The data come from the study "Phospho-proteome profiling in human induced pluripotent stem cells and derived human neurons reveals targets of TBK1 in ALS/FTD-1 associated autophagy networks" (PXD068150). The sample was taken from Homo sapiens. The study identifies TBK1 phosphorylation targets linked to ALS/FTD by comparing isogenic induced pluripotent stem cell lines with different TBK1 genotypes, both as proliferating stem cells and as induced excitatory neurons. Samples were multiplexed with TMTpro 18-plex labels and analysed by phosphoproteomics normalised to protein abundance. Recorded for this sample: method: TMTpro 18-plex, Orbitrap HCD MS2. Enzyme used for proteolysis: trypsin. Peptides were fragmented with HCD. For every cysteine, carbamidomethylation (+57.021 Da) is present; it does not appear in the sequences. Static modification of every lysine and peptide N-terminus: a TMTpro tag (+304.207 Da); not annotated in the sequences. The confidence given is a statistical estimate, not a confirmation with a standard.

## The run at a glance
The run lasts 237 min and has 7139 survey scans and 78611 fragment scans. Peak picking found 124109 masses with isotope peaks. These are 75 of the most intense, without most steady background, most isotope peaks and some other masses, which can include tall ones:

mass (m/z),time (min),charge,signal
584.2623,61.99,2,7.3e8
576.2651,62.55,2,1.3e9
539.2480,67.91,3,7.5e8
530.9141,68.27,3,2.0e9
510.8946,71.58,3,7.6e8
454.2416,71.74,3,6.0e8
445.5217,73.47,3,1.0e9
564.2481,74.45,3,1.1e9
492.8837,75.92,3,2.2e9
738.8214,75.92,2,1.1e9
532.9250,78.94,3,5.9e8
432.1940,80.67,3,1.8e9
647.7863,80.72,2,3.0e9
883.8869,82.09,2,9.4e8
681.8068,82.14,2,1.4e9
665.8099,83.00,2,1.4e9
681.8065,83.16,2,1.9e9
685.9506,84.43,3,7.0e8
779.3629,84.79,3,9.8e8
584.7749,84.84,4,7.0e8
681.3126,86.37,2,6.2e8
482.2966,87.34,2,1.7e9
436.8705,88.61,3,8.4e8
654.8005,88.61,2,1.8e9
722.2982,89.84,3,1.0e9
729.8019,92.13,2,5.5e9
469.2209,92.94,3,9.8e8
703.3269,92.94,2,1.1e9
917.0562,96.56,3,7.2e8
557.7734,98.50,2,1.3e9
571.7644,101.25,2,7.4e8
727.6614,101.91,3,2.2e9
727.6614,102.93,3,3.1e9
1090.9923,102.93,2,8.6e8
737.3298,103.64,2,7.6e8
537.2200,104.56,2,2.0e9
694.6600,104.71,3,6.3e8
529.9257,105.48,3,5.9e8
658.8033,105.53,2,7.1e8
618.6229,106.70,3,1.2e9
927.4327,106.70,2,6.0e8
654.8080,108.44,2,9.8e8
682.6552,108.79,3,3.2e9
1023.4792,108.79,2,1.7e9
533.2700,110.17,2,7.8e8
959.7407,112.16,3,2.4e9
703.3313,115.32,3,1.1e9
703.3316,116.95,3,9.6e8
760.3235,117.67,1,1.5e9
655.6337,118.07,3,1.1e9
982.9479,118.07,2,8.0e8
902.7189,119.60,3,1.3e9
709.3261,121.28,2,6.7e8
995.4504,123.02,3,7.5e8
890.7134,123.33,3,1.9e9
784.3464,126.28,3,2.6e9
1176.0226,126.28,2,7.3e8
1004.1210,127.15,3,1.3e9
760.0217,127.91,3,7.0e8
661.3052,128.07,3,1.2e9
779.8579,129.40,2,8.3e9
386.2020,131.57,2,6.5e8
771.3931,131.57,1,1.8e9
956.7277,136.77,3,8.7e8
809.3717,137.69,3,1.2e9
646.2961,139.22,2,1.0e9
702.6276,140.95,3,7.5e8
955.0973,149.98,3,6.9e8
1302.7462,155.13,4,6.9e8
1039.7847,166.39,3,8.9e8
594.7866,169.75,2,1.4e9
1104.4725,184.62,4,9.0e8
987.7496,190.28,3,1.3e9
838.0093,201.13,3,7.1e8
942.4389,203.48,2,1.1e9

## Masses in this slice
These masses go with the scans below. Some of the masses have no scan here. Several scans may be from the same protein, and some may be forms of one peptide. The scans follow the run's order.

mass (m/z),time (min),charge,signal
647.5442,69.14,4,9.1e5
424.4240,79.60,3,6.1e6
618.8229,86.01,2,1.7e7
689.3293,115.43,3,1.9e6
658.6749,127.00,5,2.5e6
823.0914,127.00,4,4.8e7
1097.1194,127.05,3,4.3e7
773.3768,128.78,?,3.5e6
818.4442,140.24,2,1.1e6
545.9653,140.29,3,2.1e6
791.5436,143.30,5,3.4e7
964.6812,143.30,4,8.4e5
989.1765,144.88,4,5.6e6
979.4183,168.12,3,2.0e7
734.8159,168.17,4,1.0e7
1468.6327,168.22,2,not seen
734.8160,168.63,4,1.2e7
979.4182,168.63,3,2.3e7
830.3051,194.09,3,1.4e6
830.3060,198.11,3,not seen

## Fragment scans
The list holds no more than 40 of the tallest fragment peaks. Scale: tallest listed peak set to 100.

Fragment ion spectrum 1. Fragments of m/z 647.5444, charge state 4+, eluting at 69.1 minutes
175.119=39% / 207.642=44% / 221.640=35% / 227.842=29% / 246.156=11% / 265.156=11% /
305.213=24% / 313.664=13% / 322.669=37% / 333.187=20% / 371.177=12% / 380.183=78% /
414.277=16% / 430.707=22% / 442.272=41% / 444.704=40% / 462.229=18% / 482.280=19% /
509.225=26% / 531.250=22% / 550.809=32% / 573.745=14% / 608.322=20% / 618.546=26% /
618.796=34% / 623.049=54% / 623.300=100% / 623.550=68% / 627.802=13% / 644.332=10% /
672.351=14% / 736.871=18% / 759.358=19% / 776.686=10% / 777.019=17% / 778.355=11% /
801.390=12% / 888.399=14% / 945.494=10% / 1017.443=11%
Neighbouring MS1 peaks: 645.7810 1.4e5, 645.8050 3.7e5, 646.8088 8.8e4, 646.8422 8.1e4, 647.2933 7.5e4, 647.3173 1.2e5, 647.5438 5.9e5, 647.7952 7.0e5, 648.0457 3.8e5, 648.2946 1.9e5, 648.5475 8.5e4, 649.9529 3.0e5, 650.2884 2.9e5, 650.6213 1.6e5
Sequence: HSDDEEEQDHKS(ph)ESAR [99%]
Source protein: RNA polymerase-associated protein LEO1 (LEO1, Q8WVC0)
Explained peaks: {"623.300": "p-98^4+ isotope", "380.183": "b4^2+", "623.550": "p-98^4+ 2nd isotope", "623.049": "p-98^4+", "442.272": "b1", "444.704": "b5^2+", "175.119": "y1", "322.669": "b3^2+", "221.640": "b1^2+", "550.809": "y7-98^2+", "509.225": "b6^2+", "305.213": "cleaved tag", "531.250": "y5-98", "608.322": "y8-98^2+", "333.187": "y3", "759.358": "b4", "482.280": "y6-98^2+", "736.871": "y10-98^2+", "462.229": "y4", "414.277": "a1", "672.351": "y9-98^2+", "888.399": "b5", "573.745": "b7^2+", "313.664": "b3-18^2+", "801.390": "y11-98^2+", "371.177": "b4-18^2+", "1017.443": "b6", "265.156": "b2^2+", "246.156": "y2", "644.332": "b3"}

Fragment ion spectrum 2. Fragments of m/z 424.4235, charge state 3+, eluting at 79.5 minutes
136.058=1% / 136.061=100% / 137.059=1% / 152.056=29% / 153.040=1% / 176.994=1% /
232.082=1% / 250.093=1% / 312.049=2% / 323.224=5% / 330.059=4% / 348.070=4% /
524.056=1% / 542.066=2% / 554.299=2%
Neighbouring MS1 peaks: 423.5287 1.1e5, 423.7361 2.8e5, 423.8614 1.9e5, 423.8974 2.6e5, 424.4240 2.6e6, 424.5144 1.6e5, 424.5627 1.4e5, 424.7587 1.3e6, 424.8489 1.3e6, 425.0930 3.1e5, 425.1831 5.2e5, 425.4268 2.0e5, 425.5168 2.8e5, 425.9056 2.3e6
Sequence: none found

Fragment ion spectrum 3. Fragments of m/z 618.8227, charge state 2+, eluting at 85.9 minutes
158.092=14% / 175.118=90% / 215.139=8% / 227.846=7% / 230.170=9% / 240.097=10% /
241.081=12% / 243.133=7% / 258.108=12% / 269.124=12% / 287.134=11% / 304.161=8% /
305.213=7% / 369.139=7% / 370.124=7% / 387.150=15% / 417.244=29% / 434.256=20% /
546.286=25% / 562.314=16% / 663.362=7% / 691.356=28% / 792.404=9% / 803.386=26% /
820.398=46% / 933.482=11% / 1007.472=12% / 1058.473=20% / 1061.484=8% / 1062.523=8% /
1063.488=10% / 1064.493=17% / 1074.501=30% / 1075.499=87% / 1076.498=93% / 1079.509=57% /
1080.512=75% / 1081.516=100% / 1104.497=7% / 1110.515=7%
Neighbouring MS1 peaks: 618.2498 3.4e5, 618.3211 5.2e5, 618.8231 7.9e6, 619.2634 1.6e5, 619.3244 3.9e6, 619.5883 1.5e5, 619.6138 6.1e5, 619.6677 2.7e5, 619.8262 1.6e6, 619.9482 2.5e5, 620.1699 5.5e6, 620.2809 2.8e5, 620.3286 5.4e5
Sequence: EQEELER [99%]
Source protein: Ensconsin (MAP7, Q14244) (or a close relative)
Explained peaks: {"175.118": "y1", "820.398": "b4", "417.244": "y3", "691.356": "b3", "803.386": "y6", "546.286": "y4", "434.256": "b1", "562.314": "b2", "387.150": "internal-QEE", "158.092": "y1-17", "933.482": "b5", "287.134": "y2-17", "792.404": "a4", "1062.523": "b6", "304.161": "y2", "369.139": "internal-QEE-18", "305.213": "cleaved tag", "663.362": "a3"}

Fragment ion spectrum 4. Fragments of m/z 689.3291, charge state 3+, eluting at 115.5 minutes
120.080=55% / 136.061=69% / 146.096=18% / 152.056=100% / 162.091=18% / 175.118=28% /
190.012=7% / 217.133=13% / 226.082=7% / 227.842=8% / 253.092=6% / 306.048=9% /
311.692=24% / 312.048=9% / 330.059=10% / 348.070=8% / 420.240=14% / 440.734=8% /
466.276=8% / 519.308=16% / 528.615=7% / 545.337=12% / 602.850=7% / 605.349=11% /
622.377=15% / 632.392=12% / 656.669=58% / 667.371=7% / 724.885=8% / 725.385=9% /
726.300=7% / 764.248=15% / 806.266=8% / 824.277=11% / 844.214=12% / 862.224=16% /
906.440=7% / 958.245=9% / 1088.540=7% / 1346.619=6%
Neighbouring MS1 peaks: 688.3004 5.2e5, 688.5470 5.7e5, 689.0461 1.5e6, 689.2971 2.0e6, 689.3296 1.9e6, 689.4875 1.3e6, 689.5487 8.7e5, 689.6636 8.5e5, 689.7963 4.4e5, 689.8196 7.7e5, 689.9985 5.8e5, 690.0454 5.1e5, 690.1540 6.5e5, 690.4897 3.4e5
Sequence: DVLET(ph)EDEEPPPRR [90%]
Source protein: Cip1-interacting zinc finger protein (CIZ1, Q9ULV3)
Explained peaks: {"656.669": "p-98^3+", "175.118": "y1", "311.692": "y5^2+", "519.308": "b2", "622.377": "y5", "420.240": "b1", "632.392": "b3", "605.349": "y5-17", "440.734": "y7^2+", "1088.540": "b7-98", "1346.619": "b9-98"}

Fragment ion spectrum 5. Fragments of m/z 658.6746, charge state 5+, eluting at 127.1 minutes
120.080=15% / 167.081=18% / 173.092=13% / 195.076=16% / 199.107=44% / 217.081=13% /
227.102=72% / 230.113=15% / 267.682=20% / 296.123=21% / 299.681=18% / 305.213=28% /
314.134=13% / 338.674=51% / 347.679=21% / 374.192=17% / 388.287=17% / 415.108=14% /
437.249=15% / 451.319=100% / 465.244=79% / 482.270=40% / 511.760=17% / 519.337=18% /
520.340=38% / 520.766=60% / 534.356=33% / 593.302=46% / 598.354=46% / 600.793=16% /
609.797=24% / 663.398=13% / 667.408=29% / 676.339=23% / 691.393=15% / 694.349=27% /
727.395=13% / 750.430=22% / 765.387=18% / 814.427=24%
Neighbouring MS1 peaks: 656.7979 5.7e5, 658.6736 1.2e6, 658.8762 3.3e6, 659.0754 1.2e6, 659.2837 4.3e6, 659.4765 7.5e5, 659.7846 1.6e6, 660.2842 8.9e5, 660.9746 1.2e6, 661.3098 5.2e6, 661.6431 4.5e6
Sequence: CQTAEADS(ph)ES(ph)DHEVPEPESEM(ox)K [85%]; else anything else [15%]
Source protein: Condensin complex subunit 3 (NCAPG, Q9BPX3)
Explained peaks: {"451.319": "y1", "465.244": "b1", "227.102": "internal-PE", "520.766": "y6^2+", "593.302": "b2", "598.354": "y2", "199.107": "internal-PE-28", "534.356": "y2-64", "305.213": "cleaved tag", "694.349": "b3", "814.427": "y4", "676.339": "b3-18", "750.430": "y4-64", "296.123": "internal-PES-18", "267.682": "y2-64^2+", "765.387": "b4", "299.681": "y2^2+", "511.760": "y6-18^2+", "437.249": "a1", "230.113": "internal-QT", "663.398": "y3-64", "314.134": "internal-PES", "217.081": "internal-ES", "727.395": "y3", "173.092": "internal-TA"}

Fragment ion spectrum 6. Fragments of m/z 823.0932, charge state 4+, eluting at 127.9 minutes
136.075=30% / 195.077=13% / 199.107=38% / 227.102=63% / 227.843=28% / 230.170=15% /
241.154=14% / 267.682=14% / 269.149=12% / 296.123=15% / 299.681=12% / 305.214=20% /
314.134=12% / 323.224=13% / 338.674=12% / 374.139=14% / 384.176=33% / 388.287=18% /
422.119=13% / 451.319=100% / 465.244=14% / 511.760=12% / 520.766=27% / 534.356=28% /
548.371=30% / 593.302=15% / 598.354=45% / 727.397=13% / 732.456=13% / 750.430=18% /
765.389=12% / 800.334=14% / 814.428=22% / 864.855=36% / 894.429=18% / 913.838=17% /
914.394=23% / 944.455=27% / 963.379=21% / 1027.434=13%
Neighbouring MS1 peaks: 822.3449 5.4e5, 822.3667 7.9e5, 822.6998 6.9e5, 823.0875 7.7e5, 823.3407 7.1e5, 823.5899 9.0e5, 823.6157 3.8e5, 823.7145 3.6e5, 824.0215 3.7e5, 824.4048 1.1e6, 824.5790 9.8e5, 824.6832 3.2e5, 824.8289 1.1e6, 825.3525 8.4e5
The same neutral mass as scan 5, in a different charge state. The peaks in common include that scan's b2, b4, y1, y2, y2^2+, y3, y4 and y6^2+.
Sequence: CQTAEADS(ph)ES(ph)DHEVPEPESEM(ox)K [95%]
Source protein: Condensin complex subunit 3 (NCAPG, Q9BPX3)
Explained peaks: {"451.319": "y1", "598.354": "y2", "534.356": "y2-64", "520.766": "y6^2+", "814.428": "y4", "963.379": "b14-98^2+", "305.214": "cleaved tag", "750.430": "y4-64", "894.429": "b5", "913.838": "b13-98^2+", "296.123": "internal-PES-18", "593.302": "b2", "267.682": "y2-64^2+", "465.244": "b1", "727.397": "y3", "765.389": "b4", "314.134": "internal-PES", "299.681": "y2^2+", "511.760": "y6-18^2+"}

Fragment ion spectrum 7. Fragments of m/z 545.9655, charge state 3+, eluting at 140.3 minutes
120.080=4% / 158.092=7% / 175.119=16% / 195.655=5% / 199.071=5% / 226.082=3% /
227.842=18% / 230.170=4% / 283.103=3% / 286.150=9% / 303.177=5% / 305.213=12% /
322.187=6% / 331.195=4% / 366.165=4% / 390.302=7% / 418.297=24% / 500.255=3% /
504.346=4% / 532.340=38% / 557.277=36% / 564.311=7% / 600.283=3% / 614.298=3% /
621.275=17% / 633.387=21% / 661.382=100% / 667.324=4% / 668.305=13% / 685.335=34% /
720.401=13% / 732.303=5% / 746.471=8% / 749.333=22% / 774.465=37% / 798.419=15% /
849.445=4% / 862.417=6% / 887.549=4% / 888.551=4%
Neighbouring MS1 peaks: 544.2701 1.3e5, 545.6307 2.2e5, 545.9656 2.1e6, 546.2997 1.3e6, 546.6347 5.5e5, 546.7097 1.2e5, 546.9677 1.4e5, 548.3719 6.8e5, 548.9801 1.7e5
Sequence: INELIQGNM(ox)QR [99%]
Source protein: Histone deacetylase complex subunit SAP130 (SAP130, Q9H0E3)
Explained peaks: {"661.382": "b3", "532.340": "b2", "774.465": "b4", "557.277": "y5-64", "685.335": "y6-64", "418.297": "b1", "749.333": "y6", "633.387": "a3", "621.275": "y5", "175.119": "y1", "798.419": "y7-64", "305.213": "cleaved tag", "286.150": "y2-17", "746.471": "a4", "390.302": "a1", "158.092": "y1-17", "862.417": "y7", "732.303": "y6-17", "303.177": "y2", "888.551": "b5 isotope", "887.549": "b5", "504.346": "a2", "500.255": "y4-64"}

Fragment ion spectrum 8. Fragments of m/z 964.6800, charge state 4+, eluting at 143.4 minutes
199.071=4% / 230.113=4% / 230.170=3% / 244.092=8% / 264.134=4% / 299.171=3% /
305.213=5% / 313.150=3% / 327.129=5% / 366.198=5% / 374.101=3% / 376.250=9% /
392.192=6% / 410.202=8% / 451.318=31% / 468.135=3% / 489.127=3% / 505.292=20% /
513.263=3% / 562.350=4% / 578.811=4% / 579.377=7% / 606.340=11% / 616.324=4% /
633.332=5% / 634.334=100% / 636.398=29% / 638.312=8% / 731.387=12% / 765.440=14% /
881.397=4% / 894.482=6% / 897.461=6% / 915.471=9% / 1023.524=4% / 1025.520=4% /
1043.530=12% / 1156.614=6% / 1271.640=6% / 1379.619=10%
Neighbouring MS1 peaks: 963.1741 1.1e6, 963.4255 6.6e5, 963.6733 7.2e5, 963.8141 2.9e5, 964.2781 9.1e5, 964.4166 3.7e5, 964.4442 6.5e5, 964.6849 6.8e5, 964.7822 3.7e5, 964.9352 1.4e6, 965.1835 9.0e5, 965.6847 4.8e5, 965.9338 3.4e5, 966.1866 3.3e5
Sequence: unassigned

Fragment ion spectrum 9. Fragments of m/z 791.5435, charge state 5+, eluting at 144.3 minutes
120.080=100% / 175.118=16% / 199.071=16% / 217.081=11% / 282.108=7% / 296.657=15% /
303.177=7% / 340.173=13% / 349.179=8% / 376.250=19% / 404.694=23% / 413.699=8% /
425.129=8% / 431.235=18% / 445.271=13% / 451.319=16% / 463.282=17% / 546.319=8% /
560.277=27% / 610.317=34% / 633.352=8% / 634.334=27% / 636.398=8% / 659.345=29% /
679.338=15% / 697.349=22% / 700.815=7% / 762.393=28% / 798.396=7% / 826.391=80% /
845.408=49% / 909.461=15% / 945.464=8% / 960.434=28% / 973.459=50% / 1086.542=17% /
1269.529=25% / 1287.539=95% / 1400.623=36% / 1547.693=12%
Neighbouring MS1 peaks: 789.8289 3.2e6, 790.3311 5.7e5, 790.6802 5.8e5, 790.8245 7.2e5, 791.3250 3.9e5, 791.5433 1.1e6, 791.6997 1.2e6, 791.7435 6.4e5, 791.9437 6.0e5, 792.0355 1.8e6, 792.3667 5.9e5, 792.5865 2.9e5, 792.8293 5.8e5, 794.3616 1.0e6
Sequence: AEEPPS(ph)QLDQDTQVQDM(ox)DEGSDDEEEGQK [50%]; else AEEPPSQLDQDTQVQDM(ox)DEGS(ph)DDEEEGQK [5%]; else anything else [45%]
Same sequence; the site is what is uncertain.
Source protein: Splicing factor 3A subunit 1 (SF3A1, Q15459), if the peptide is right
Explained peaks, assuming the first: {"634.334": "b3", "376.250": "b1", "451.319": "y1", "636.398": "y3"}

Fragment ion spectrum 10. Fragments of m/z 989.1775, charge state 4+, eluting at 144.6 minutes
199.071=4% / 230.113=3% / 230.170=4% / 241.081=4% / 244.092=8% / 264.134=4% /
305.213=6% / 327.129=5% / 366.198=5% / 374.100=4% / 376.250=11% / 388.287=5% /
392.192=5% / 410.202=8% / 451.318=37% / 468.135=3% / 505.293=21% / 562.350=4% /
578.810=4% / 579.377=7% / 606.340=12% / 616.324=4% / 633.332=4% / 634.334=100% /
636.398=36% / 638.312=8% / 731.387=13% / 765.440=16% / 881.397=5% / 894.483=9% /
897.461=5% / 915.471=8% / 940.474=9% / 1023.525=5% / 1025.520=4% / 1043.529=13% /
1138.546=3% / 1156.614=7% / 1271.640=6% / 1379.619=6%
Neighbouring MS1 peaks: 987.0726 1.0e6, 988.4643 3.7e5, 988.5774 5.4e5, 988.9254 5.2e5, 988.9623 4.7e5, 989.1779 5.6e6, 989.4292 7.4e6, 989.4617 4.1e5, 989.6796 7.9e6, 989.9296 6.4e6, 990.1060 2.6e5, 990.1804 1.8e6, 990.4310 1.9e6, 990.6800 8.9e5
Sequence: AEEPPSQLDQDTQVQDM(ox)DEGS(ph)DDEEEGQK [90%]; else AEEPPSQLDQDT(ph)QVQDM(ox)DEGSDDEEEGQK [10%]
Same sequence; the site is what is uncertain.
Source protein: Splicing factor 3A subunit 1 (SF3A1, Q15459)
Explained peaks, assuming the first: {"634.334": "b3", "451.318": "y1", "636.398": "y3", "505.293": "b2", "765.440": "y4", "1043.529": "b7", "731.387": "b4", "606.340": "a3", "376.250": "b1", "894.483": "y5", "915.471": "b6", "638.312": "internal-PPSQLD", "410.202": "internal-PPSQ", "244.092": "internal-DQ", "1156.614": "b8", "579.377": "y2", "305.213": "cleaved tag", "1379.619": "y10-98", "1271.640": "b9", "1023.525": "y6", "897.461": "b6-18", "1025.520": "b7-18", "562.350": "y2-17", "616.324": "b3-18", "230.113": "internal-TQ", "1138.546": "y7"}

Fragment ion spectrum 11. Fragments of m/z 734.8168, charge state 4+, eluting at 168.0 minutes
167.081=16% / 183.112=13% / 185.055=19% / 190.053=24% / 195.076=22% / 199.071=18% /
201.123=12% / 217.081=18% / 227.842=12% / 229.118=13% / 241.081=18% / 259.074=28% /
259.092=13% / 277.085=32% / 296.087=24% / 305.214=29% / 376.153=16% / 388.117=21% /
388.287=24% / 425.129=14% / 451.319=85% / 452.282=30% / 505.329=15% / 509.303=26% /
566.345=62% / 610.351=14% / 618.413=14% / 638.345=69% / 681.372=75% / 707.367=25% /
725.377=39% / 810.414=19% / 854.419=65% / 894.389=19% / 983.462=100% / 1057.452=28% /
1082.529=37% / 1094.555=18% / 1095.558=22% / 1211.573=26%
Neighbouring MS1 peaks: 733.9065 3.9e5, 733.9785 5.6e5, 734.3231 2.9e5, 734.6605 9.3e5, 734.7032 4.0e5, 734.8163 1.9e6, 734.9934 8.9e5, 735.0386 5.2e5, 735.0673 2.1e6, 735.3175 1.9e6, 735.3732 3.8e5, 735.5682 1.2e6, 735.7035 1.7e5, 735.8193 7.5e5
Sequence: FGESEEVEM(ox)EVES(ph)DEEDDK [99%]
Source protein: Splicing factor 3A subunit 1 (SF3A1, Q15459)
Explained peaks: {"983.462": "b6", "451.319": "y1", "681.372": "y3", "638.345": "b3", "854.419": "b5", "566.345": "y2", "725.377": "b4", "1082.529": "b7", "277.085": "internal-EM(ox)", "452.282": "b1", "305.214": "cleaved tag", "1057.452": "y15-98^2+", "259.074": "internal-EM(ox)-18", "1211.573": "b8", "509.303": "b2", "707.367": "b4-18", "810.414": "y4", "217.081": "internal-ES", "241.081": "internal-EE-18", "199.071": "internal-ES-18", "376.153": "internal-VEM(ox)", "610.351": "a3", "229.118": "internal-EV", "259.092": "internal-EE", "201.123": "internal-EV-28"}

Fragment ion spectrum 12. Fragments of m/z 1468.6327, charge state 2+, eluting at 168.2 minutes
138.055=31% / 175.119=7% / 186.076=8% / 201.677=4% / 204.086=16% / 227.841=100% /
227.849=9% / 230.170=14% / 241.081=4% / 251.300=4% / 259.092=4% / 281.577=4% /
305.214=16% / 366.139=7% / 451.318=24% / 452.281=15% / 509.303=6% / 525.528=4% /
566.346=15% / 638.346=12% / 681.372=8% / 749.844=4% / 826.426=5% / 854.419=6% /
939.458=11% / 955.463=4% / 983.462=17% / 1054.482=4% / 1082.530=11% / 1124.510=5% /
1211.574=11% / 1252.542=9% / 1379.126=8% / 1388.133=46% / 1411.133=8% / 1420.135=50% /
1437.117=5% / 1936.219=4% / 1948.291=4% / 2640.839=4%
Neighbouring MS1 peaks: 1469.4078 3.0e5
The same neutral mass as scan 11, in a different charge state and at about the same time. Shared peaks include that scan's b3, b5, b6, b7, b8, y1, y2 and y3.
Sequence: FGESEEVEM(ox)EVES(ph)DEEDDK [90%]
Source protein: Splicing factor 3A subunit 1 (SF3A1, Q15459)
Explained peaks: {"451.318": "y1", "983.462": "b6", "305.214": "cleaved tag", "566.346": "y2", "452.281": "b1", "638.346": "b3", "939.458": "y5", "1082.530": "b7", "1211.574": "b8", "1252.542": "y8-98", "681.372": "y3", "854.419": "b5", "509.303": "b2", "826.426": "a5", "1054.482": "y6", "955.463": "a6"}

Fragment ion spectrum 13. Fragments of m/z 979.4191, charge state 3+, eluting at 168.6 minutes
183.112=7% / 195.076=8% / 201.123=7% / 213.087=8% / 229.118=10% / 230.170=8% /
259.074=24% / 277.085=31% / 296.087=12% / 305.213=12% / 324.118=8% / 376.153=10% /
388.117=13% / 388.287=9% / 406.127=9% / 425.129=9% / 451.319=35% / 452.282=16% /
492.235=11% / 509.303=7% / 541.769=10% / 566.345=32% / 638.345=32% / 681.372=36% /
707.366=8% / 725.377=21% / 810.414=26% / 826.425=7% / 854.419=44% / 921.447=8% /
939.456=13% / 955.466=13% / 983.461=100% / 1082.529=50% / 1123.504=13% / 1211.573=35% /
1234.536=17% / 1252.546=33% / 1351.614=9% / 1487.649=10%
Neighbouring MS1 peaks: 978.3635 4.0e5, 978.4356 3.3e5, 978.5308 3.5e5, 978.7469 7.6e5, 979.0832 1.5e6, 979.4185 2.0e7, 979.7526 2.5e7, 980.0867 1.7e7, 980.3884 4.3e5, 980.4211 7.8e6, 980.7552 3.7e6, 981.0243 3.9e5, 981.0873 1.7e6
Same neutral mass as scan 11, in a different charge state. Recurring here: scan 11's b5, b6, b7, b8, y1, y2, y3 and y4.
Sequence: FGESEEVEM(ox)EVES(ph)DEEDDK [99%]
Source protein: Splicing factor 3A subunit 1 (SF3A1, Q15459)
Explained peaks: {"983.461": "b6", "1082.529": "b7", "854.419": "b5", "681.372": "y3", "1211.573": "b8", "451.319": "y1", "1252.546": "y8-98", "638.345": "b3", "566.345": "y2", "277.085": "internal-EM(ox)", "810.414": "y4", "259.074": "internal-EM(ox)-18", "725.377": "b4", "452.282": "b1", "939.456": "y5", "955.466": "a6", "388.117": "internal-EM(ox)E-18", "1123.504": "y7-98", "305.213": "cleaved tag", "1487.649": "b10", "376.153": "internal-VEM(ox)", "229.118": "internal-EV", "406.127": "internal-EM(ox)E", "1351.614": "y9-98", "707.366": "b4-18", "921.447": "y5-18", "509.303": "b2", "826.425": "a5", "201.123": "internal-EV-28"}

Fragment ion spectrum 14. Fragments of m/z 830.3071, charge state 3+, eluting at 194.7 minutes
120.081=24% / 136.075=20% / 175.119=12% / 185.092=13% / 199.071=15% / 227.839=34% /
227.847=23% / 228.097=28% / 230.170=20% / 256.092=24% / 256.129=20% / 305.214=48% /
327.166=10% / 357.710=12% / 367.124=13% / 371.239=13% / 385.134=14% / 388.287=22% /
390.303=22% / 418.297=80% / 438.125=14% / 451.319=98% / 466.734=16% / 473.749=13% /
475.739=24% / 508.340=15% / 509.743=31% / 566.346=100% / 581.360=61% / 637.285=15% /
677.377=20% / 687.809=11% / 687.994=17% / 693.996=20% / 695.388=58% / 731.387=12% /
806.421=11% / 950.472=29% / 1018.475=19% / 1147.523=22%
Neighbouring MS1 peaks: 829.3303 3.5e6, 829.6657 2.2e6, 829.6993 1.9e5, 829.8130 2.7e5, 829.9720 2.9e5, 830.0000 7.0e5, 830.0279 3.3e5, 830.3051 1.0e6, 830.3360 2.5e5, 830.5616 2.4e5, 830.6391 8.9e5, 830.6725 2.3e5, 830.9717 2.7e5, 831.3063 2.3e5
Sequence: IYS(ph)S(ph)DS(ph)DEGS(ph)EEDK [70%]; else anything else [30%]
Source protein: RNA polymerase-associated protein LEO1 (LEO1, Q8WVC0), if the peptide is right
Explained peaks: {"566.346": "y2", "451.319": "y1", "418.297": "b1", "581.360": "b2", "695.388": "y3", "305.214": "cleaved tag", "950.472": "y6-98", "475.739": "y6-98^2+", "390.303": "a1", "677.377": "y3-18", "136.075": "imm(Y)", "806.421": "y4-18"}

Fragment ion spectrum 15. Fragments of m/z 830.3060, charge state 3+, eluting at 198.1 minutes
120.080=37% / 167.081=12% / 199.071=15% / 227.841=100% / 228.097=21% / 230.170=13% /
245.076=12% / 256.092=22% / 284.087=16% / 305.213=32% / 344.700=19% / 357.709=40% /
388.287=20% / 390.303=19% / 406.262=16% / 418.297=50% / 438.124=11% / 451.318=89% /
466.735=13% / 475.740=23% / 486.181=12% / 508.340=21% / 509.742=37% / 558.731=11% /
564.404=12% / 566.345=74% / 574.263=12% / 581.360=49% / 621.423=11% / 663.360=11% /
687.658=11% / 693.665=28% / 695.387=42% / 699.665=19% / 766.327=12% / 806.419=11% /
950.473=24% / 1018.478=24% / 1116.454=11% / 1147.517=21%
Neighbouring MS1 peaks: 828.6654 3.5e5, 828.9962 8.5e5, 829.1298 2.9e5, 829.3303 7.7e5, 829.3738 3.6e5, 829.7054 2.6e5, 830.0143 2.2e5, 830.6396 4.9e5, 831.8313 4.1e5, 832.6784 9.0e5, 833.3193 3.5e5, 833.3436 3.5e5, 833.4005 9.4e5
Sequence: IYS(ph)S(ph)DS(ph)DEGS(ph)EEDK [75%]; else anything else [25%]
Source protein: RNA polymerase-associated protein LEO1 (LEO1, Q8WVC0), if the peptide is right
Explained peaks: {"451.318": "y1", "566.345": "y2", "418.297": "b1", "581.360": "b2", "695.387": "y3", "305.213": "cleaved tag", "950.473": "y6-98", "475.740": "y6-98^2+", "390.303": "a1", "806.419": "y4-18"}

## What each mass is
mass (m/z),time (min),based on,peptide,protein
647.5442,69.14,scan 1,HSDDEEEQDHKS(ph)ESAR,LEO1
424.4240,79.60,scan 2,unassigned,-
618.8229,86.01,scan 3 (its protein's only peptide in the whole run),EQEELER,MAP7 (or a close relative) (rests on one peptide)
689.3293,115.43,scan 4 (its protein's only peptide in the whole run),DVLET(ph)EDEEPPPRR,CIZ1 (rests on one peptide)
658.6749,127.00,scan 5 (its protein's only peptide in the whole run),CQTAEADS(ph)ES(ph)DHEVPEPESEM(ox)K,NCAPG (rests on one peptide)
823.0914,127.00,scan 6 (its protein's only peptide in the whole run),CQTAEADS(ph)ES(ph)DHEVPEPESEM(ox)K,NCAPG (rests on one peptide)
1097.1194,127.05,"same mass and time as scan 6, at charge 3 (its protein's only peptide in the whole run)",CQTAEADS(ph)ES(ph)DHEVPEPESEM(ox)K,NCAPG (rests on one peptide)
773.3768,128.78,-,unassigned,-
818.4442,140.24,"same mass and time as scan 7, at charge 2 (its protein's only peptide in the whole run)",INELIQGNM(ox)QR,SAP130 (rests on one peptide)
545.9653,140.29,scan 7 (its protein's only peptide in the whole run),INELIQGNM(ox)QR,SAP130 (rests on one peptide)
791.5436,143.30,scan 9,AEEPPS(ph)QLDQDTQVQDM(ox)DEGSDDEEEGQK (uncertain),"SF3A1, if the peptide is right"
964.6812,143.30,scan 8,unassigned,-
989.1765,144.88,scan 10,AEEPPSQLDQDTQVQDM(ox)DEGS(ph)DDEEEGQK (site uncertain),SF3A1
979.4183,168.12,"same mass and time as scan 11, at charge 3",FGESEEVEM(ox)EVES(ph)DEEDDK,SF3A1
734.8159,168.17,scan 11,FGESEEVEM(ox)EVES(ph)DEEDDK,SF3A1
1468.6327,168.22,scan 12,FGESEEVEM(ox)EVES(ph)DEEDDK,SF3A1
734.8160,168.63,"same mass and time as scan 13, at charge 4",FGESEEVEM(ox)EVES(ph)DEEDDK,SF3A1
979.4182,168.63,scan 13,FGESEEVEM(ox)EVES(ph)DEEDDK,SF3A1
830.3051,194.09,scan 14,IYS(ph)S(ph)DS(ph)DEGS(ph)EEDK (uncertain),"LEO1, if the peptide is right"
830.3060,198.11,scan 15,IYS(ph)S(ph)DS(ph)DEGS(ph)EEDK (uncertain),"LEO1, if the peptide is right"

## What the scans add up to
- Scans 10, 11, 12 and 13: 2 peptides of Splicing factor 3A subunit 1 (SF3A1, Q15459). These scans cover residues 317-335 and 339-367 of its 793 residues. Scan 9 may belong here too.